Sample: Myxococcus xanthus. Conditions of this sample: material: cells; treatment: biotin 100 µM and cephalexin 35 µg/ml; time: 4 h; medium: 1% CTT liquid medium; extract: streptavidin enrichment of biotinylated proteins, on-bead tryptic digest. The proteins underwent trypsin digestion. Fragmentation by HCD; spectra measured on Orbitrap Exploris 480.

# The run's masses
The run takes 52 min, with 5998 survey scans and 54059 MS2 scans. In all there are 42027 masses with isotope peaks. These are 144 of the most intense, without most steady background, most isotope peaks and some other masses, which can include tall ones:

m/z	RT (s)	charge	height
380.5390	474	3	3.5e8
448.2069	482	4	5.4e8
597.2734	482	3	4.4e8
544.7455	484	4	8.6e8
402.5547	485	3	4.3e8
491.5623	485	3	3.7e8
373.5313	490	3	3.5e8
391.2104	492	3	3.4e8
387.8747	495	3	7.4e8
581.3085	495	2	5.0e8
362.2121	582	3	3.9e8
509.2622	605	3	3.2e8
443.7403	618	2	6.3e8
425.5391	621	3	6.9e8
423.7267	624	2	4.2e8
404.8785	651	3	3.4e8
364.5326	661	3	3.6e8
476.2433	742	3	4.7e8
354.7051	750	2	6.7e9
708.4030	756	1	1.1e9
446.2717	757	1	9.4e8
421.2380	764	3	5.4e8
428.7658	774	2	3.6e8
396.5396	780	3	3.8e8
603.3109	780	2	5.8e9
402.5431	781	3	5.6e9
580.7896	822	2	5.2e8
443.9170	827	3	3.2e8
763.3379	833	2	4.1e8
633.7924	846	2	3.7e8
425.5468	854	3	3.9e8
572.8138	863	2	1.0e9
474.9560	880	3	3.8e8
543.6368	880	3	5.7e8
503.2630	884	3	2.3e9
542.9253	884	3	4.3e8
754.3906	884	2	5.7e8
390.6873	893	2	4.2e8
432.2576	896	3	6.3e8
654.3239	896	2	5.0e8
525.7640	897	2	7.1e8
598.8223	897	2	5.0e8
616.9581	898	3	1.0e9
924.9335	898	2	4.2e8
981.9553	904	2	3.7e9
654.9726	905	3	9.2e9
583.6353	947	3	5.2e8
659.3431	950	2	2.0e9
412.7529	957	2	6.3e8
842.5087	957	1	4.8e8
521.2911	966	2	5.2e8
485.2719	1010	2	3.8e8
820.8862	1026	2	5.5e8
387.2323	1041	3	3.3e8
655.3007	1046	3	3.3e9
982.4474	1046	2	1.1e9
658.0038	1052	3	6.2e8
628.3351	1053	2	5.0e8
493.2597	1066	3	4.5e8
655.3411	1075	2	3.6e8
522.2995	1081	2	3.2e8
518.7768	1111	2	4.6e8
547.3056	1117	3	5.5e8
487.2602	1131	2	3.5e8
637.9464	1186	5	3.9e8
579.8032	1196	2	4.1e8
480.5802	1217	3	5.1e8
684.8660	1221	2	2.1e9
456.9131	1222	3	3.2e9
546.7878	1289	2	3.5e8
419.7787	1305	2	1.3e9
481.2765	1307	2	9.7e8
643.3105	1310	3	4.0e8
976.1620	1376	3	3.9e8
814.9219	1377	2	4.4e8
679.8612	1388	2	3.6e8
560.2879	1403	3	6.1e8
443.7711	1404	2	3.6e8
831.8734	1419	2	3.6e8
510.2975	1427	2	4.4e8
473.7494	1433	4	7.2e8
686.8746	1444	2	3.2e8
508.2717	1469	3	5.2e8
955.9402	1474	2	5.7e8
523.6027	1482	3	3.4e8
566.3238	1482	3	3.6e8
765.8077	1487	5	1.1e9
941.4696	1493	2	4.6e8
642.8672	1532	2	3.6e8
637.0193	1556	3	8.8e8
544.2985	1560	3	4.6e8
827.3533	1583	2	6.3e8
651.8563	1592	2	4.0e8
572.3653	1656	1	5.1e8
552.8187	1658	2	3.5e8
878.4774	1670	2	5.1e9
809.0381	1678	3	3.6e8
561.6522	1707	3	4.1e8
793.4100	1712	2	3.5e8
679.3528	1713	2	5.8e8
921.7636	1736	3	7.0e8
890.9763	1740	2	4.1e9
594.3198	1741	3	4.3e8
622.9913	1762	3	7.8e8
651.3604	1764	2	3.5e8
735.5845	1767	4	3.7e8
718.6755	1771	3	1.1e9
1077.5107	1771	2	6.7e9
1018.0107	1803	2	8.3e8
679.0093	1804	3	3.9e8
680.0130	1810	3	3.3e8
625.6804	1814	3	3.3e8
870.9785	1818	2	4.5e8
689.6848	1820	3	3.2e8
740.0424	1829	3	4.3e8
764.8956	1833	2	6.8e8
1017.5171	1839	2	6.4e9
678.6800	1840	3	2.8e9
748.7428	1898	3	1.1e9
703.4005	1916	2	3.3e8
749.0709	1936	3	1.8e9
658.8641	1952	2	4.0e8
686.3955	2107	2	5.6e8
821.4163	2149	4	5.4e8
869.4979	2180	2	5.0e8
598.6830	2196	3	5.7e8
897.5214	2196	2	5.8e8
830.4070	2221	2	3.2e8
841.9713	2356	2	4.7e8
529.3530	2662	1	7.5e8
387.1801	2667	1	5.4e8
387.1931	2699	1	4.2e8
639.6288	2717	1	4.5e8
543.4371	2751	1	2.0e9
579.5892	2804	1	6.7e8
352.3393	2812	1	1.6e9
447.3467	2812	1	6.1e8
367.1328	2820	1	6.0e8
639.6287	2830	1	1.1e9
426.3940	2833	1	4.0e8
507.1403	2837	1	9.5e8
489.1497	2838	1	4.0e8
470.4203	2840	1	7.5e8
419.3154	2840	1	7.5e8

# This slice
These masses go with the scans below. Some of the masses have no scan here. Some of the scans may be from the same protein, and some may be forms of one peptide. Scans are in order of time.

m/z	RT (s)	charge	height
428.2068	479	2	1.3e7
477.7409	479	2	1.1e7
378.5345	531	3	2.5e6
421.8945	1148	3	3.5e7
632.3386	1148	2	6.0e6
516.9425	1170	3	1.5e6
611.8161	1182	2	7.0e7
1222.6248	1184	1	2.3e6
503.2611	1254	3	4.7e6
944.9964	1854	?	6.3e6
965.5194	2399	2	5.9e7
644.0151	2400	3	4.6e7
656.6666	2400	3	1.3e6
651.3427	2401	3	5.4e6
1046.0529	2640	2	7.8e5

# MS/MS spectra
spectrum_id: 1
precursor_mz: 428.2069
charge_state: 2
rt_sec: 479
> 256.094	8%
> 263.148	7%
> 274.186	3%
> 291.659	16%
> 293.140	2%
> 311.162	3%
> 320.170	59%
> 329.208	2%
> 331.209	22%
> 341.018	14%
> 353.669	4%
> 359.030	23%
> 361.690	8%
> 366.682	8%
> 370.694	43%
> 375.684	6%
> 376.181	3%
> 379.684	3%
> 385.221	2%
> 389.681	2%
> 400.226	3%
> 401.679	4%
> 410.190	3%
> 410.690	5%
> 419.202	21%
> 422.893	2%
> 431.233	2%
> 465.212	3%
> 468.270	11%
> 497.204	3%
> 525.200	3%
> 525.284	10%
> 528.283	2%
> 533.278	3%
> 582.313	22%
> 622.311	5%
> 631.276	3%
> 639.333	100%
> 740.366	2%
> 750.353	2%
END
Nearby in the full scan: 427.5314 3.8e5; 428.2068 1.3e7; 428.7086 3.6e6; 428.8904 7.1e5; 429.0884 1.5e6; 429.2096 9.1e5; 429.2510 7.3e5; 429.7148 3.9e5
Fragment assignments: 274.19 = y2 +VR | 331.21 = y3 +G | 468.27 = y4 +H | 525.28 = y5 +G | 263.15 = y5++ | 582.31 = y6 +G | 291.66 = y6++ | 639.33 = y7 +G | 320.17 = y7++ | 370.69 = y8++ +T | 525.20 = b6 | 622.31 = y7-NH3 | 361.69 = y8-H2O++ | 256.09 = b3-H2O | 419.20 = p-H2O++
Best hit: DTGGGHGVR [0.99]
Protein: histidine kinase (MXAN_0612, Q1DEP3)

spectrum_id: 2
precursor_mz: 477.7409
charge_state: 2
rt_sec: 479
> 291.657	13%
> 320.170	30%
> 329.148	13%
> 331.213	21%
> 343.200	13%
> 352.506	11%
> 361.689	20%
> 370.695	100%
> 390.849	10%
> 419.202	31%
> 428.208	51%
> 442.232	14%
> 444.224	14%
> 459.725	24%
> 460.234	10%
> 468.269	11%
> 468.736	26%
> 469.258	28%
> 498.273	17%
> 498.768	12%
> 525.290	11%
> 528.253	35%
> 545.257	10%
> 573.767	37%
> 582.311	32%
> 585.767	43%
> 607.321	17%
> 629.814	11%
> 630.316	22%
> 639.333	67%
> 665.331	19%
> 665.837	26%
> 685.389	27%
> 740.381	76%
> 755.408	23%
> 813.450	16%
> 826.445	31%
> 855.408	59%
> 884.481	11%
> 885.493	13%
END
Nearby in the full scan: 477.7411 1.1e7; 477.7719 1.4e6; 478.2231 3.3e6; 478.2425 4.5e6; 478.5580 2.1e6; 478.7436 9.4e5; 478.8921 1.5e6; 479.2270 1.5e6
Against scan 1, this peptide measures about 99.07 Da heavier. Recurring here: that scan's y3, y4, y5, y6, y6++, y7, y7++ and y8++.
Fragment assignments: 331.21 = y3 +GVR | 468.27 = y4 +H | 525.29 = y5 +G | 582.31 = y6 +G | 291.66 = y6++ | 639.33 = y7 +G | 320.17 = y7++ | 740.38 = y8 +T | 370.70 = y8++ | 855.41 = y9 +D | 428.21 = y9++ | 361.69 = y8-H2O++ | 419.20 = y9-H2O++ | 468.74 = p-H2O++
Best hit: VDTGGGHGVR [0.99]
Protein: histidine kinase (MXAN_0612, Q1DEP3)

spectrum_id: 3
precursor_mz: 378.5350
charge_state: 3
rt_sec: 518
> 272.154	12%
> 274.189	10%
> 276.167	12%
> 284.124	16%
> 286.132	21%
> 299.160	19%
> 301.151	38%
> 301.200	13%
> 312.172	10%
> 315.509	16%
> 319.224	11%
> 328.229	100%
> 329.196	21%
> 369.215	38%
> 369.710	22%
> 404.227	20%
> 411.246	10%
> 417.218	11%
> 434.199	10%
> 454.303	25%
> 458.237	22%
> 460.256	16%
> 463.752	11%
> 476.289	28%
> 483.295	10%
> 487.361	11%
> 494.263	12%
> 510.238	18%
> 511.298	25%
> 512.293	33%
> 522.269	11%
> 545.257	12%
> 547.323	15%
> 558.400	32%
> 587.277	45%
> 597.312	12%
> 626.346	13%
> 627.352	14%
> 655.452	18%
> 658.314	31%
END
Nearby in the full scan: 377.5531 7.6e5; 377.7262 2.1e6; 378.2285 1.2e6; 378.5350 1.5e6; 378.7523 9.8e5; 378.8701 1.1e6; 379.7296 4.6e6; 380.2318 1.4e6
Fragment assignments: 276.17 = y2 +TR | 476.29 = y4 +VT | 547.32 = y5 +A | 329.20 = b3 +RTA | 458.24 = b4 +E | 587.28 = b5 +E | 658.31 = b6 +A | 312.17 = b3-NH3 | 301.20 = a3
Best hit: RTAEEAVTTR [0.99]
Protein: histidine kinase (MXAN_0612, Q1DEP3)
Looks chimeric with: TPAVIKK/2 at m/z 378.75, with 369.22 = b4 | 487.36 = y4 | 558.40 = y5 | 655.45 = y6

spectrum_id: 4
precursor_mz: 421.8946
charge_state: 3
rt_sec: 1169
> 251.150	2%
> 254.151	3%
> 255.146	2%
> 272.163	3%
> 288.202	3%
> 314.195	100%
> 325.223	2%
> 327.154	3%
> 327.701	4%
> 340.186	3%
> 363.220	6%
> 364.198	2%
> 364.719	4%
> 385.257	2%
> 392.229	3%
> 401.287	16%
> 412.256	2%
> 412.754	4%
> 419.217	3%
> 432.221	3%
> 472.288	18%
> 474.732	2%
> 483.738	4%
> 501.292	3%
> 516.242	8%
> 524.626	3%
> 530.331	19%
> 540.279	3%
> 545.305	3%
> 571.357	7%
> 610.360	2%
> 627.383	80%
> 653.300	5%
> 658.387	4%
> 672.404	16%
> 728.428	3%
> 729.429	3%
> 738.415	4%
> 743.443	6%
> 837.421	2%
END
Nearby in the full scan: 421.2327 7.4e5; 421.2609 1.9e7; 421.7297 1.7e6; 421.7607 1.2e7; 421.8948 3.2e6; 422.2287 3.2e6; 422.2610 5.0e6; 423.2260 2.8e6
Fragment assignments: 516.24 = y4 | 653.30 = y5 +H | 327.15 = y5++ | 837.42 = y7 +AI | 419.22 = y7++ | 483.74 = y8++ +E | 540.28 = y9++ +L | 474.73 = y8-H2O++
Best hit: ALLEAIHPEDR [0.90]
Protein: histidine kinase (MXAN_0612, Q1DEP3)

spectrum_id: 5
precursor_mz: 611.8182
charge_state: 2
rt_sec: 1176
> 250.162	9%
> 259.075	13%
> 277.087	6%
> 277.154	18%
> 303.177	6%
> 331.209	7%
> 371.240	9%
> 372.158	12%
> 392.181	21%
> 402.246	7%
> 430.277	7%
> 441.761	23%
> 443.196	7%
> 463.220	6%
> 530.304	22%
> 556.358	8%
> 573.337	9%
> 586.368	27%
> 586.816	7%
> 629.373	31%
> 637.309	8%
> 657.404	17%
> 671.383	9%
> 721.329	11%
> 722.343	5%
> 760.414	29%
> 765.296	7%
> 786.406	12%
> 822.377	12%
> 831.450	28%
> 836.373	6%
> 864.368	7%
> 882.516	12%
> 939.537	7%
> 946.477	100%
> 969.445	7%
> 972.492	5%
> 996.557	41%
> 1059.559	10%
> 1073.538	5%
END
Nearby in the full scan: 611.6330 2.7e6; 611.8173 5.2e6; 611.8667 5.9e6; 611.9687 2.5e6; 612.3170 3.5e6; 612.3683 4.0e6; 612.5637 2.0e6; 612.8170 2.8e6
Fragment assignments: 303.18 = y2 +QR | 402.25 = y3 +V | 530.30 = y4 +Q | 629.37 = y5 +V | 760.41 = y6 +M | 831.45 = y7 +A | 946.48 = y8 +D | 1059.56 = y9 +L | 277.15 = b2 +YL | 392.18 = b3 +D | 463.22 = b4 +A
Best hit: YLDAMVQVQR [0.99]
Protein: histidine kinase (MXAN_0612, Q1DEP3)

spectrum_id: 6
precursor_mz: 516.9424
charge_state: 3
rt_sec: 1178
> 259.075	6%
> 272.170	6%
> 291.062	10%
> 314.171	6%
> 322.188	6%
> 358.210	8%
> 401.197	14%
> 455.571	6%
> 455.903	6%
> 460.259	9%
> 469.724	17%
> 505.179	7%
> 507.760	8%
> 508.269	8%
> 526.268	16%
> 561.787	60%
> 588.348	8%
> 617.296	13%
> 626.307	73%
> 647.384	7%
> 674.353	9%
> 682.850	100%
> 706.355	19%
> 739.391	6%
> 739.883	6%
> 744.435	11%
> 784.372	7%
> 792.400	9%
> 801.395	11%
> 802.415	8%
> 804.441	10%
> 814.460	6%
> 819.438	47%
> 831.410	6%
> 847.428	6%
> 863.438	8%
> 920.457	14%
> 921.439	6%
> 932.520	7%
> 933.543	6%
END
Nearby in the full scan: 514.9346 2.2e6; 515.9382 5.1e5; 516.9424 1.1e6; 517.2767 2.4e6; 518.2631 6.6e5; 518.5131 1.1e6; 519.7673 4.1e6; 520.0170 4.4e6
Relative to scan 4, this peptide measures about 285.14 Da heavier. Shifted by that mass, divided by the ion's charge: scan 4's y5++ to 469.72 (y7++ here), y7++ to 561.79 (y9++ here), y8++ to 626.31 (y10++ here), y9++ to 682.85 (y11++ here).
Fragment assignments: 460.26 = y3 +RER | 401.20 = y6++ +PED | 469.72 = y7++ +H | 526.27 = y8++ +I | 561.79 = y9++ +A | 626.31 = y10++ +E | 682.85 = y11++ +L | 455.57 = y11+++ | 739.39 = y12++ +L | 617.30 = y10-H2O++ | 314.17 = int(LEA) | 322.19 = int(AIH) | 455.90 = y11+++ isotope
Best hit: ALLEAIHPEDRER [0.99]
Protein: histidine kinase (MXAN_0612, Q1DEP3)
Looks chimeric with: TIIGFGSPNK/2 at m/z 517.29, with 358.21 = y3 | 706.36 = y7 | 819.44 = y8 | 932.52 = y9

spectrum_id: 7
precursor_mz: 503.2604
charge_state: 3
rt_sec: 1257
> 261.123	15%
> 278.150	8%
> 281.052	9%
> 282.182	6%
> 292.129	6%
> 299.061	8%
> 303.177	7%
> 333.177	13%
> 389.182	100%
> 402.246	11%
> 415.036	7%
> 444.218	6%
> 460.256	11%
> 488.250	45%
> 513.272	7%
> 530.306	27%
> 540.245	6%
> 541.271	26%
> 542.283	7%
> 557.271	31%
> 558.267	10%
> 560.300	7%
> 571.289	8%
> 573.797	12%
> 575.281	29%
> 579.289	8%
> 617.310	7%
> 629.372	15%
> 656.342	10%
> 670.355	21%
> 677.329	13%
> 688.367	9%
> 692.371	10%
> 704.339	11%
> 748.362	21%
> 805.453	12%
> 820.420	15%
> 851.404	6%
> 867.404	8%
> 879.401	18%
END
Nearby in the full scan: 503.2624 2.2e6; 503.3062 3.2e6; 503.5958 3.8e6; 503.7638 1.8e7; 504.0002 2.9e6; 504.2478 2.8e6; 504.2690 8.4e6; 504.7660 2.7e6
Against scan 5, this peptide measures about 285.14 Da heavier. Shared peaks include that scan's y2, y3, y4 and y5. Shifted by that mass: scan 5's b3 to 677.33 (b5 here), b4 to 748.36 (b6 here).
Fragment assignments: 303.18 = y2 +QR | 402.25 = y3 +V | 530.31 = y4 +Q | 629.37 = y5 +V | 677.33 = b5 | 748.36 = b6 +A | 879.40 = b7 +M | 851.40 = a7
Best hit: ERYLDAMVQVQR [0.99]
Protein: histidine kinase (MXAN_0612, Q1DEP3)

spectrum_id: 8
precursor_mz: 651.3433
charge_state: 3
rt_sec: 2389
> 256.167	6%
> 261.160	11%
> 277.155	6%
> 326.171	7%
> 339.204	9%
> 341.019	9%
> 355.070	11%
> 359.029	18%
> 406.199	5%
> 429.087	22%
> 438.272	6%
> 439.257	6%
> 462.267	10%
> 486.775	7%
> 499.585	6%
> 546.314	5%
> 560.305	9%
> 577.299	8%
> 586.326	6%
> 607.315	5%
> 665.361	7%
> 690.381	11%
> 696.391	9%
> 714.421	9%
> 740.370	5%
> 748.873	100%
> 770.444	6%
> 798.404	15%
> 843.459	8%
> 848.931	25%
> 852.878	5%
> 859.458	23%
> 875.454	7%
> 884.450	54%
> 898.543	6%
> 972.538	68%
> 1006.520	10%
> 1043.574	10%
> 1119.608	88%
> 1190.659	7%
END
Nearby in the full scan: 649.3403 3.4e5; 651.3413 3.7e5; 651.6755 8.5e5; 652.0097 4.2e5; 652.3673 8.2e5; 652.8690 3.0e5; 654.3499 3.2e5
Fragment assignments: 462.27 = y4 | 577.30 = y5 +D | 690.38 = y6 +L | 748.87 = y14++ | 798.40 = y15++ +V | 848.93 = y16++ +T | 884.45 = y17++ +A | 256.17 = b3 +ALA | 740.37 = y14-NH3++ | 875.45 = y17-H2O++ | 339.20 = b4-H2O | 438.27 = b5-H2O
Best hit: ALATVPGEVMGTLLDVTSR + a sodium ion in place of a proton (+21.982 Da) (site open) [0.40]
Protein: histidine kinase (MXAN_0612, Q1DEP3), if the peptide is right

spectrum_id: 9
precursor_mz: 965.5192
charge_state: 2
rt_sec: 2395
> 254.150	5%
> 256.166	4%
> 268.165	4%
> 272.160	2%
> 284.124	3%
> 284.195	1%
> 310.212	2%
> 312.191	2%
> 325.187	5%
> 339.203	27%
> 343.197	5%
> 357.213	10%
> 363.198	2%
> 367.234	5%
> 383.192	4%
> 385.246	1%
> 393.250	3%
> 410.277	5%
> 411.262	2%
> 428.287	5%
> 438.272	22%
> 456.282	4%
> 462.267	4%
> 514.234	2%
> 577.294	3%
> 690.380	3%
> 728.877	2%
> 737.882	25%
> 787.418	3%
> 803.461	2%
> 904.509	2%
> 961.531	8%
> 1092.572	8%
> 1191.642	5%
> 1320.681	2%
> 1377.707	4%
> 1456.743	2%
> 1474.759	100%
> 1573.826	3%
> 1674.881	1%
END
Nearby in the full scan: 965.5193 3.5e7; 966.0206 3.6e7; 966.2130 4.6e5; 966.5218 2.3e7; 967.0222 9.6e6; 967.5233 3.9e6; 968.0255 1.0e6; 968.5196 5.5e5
Fragment assignments: 363.20 = y3 +TSR | 462.27 = y4 +V | 577.29 = y5 +D | 690.38 = y6 +L | 803.46 = y7 +L | 904.51 = y8 +T | 961.53 = y9 +G | 1092.57 = y10 +M | 1191.64 = y11 +V | 1320.68 = y12 +E | 1377.71 = y13 +G | 1474.76 = y14 +P | 737.88 = y14++ | 1573.83 = y15 +V | 787.42 = y15++ | 1674.88 = y16 +T | 256.17 = b3 +ALA | 357.21 = b4 +T | 456.28 = b5 +V | 1456.74 = y14-H2O | 728.88 = y14-H2O++ | 339.20 = b4-H2O | 438.27 = b5-H2O | 428.29 = a5 | 254.15 = int(VPG) | 272.16 = int(ATV) | 284.12 = int(PGE) | 383.19 = int(VPGE) | 385.25 = int(LATV) | 514.23 = int(PGEVM)
Best hit: ALATVPGEVMGTLLDVTSR [0.99]
Protein: histidine kinase (MXAN_0612, Q1DEP3)

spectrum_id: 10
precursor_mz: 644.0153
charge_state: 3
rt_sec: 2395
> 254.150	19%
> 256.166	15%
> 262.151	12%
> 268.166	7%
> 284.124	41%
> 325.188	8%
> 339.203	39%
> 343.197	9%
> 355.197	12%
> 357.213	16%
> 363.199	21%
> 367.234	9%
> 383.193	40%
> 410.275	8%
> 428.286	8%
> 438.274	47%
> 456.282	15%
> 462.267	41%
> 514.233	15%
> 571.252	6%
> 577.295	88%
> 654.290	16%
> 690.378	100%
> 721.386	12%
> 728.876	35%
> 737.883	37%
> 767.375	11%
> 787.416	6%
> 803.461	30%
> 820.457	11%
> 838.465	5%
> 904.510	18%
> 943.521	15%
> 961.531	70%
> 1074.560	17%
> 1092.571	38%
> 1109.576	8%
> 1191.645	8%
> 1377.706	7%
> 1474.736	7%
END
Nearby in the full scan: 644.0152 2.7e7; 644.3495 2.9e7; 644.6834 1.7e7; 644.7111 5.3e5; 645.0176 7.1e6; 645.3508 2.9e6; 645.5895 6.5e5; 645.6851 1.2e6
The same neutral mass as scan 9, at another charge and at about the same time. Shared peaks include scan 9's y7, y8, y9, y10, y11, y13, y14++ and y15++.
Fragment assignments: 262.15 = y2 +SR | 363.20 = y3 +T | 462.27 = y4 +V | 577.30 = y5 +D | 690.38 = y6 +L | 803.46 = y7 +L | 904.51 = y8 +T | 961.53 = y9 +G | 1092.57 = y10 +M | 1191.65 = y11 +V | 1377.71 = y13 +GE | 737.88 = y14++ +P | 787.42 = y15++ +V | 256.17 = b3 +ALA | 357.21 = b4 +T | 456.28 = b5 +V | 838.47 = b9 | 943.52 = y9-H2O | 1074.56 = y10-H2O | 728.88 = y14-H2O++ | 339.20 = b4-H2O | 438.27 = b5-H2O | 721.39 = b8-H2O | 820.46 = b9-H2O | 1109.58 = b12-H2O | 428.29 = a5 | 254.15 = int(VPG) | 284.12 = int(PGE) | 355.20 = int(TVPG) | 383.19 = int(VPGE) | 514.23 = int(PGEVM) | 571.25 = int(PGEVMG)
Best hit: ALATVPGEVMGTLLDVTSR [0.99]
Protein: histidine kinase (MXAN_0612, Q1DEP3)

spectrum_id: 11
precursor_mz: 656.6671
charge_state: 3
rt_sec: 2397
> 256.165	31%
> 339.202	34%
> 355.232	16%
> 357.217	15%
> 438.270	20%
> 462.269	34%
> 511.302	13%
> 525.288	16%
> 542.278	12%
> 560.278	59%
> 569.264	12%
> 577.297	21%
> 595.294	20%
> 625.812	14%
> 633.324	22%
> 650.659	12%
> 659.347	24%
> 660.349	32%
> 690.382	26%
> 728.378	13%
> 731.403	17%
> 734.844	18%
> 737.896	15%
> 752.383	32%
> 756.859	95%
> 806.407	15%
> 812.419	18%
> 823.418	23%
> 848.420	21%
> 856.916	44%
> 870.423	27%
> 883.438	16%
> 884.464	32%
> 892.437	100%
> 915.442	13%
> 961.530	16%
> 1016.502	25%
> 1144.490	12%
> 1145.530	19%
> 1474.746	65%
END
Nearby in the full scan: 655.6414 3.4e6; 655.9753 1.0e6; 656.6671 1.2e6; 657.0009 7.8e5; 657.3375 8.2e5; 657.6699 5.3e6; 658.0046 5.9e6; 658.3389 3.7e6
Fragment assignments: 462.27 = y4 | 577.30 = y5 +D | 690.38 = y6 +L | 961.53 = y9 +GTL | 756.86 = y14++ | 806.41 = y15++ +V | 856.92 = y16++ +T | 892.44 = y17++ +A | 595.29 = y17+++ | 256.17 = b3 +ALA | 357.22 = b4 +T | 560.28 = y5-NH3 | 848.42 = y16-NH3++ | 883.44 = y17-H2O++ | 339.20 = b4-H2O | 438.27 = b5-H2O | 650.66 = p-H2O+++
Best hit: ALATVPGEVMGTLLDVTSR plus a potassium ion in place of a proton (+37.956 Da), site not determined [0.40]
Protein: histidine kinase (MXAN_0612, Q1DEP3), if the peptide is right

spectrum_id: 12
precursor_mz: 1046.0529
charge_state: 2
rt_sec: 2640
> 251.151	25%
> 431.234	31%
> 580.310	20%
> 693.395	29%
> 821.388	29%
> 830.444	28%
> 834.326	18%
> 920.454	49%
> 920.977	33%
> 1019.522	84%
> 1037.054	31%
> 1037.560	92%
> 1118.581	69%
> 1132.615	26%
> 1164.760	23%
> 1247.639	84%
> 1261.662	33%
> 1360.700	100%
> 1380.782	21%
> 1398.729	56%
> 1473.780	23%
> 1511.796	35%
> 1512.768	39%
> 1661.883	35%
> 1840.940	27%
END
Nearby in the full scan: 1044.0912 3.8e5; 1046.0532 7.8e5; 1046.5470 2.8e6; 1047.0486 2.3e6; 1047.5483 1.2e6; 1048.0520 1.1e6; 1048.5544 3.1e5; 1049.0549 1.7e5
Fragment assignments: 431.23 = y4 | 1132.62 = y10 | 1261.66 = y11 +E | 1398.73 = y12 +H | 1511.80 = y13 +L | 1840.94 = y16 +SEL | 920.98 = y16++ | 251.15 = b2 +HL | 580.31 = b5 +SEL | 693.40 = b6 +L | 830.44 = b7 +H | 1037.05 = p-H2O++ | 1037.56 = p-NH3++
Best hit: HLSELLHEVVFQLDAQGR [0.90]
Protein: histidine kinase (MXAN_0612, Q1DEP3)

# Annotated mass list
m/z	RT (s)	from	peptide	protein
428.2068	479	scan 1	DTGGGHGVR	histidine kinase (Q1DEP3)
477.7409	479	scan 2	VDTGGGHGVR	histidine kinase (Q1DEP3)
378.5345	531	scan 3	RTAEEAVTTR	histidine kinase (Q1DEP3)
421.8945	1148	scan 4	ALLEAIHPEDR	histidine kinase (Q1DEP3)
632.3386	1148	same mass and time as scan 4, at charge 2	ALLEAIHPEDR	histidine kinase (Q1DEP3)
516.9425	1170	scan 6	ALLEAIHPEDRER	histidine kinase (Q1DEP3)
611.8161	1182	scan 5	YLDAMVQVQR	histidine kinase (Q1DEP3)
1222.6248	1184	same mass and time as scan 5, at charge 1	YLDAMVQVQR	histidine kinase (Q1DEP3)
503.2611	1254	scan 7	ERYLDAMVQVQR	histidine kinase (Q1DEP3)
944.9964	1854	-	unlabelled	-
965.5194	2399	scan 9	ALATVPGEVMGTLLDVTSR	histidine kinase (Q1DEP3)
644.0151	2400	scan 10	ALATVPGEVMGTLLDVTSR	histidine kinase (Q1DEP3)
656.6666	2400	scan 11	ALATVPGEVMGTLLDVTSR, carrying a potassium ion in place of a proton (+37.956 Da) at an undetermined site (only a guess)	histidine kinase (Q1DEP3), if the peptide is right
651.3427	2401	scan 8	ALATVPGEVMGTLLDVTSR and a sodium ion in place of a proton (+21.982 Da), position not fixed by the fragments (only a guess)	histidine kinase (Q1DEP3), if the peptide is right
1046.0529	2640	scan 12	HLSELLHEVVFQLDAQGR	histidine kinase (Q1DEP3)

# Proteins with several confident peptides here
- Scans 1, 2, 3, 4, 5, 6, 7, 9, 10 and 12: 9 peptides of histidine kinase (MXAN_0612, Q1DEP3). These scans cover residues 51-68, 91-103, 123-132 and 140-180 of its 723 residues. Scans 8 and 11 may belong here too.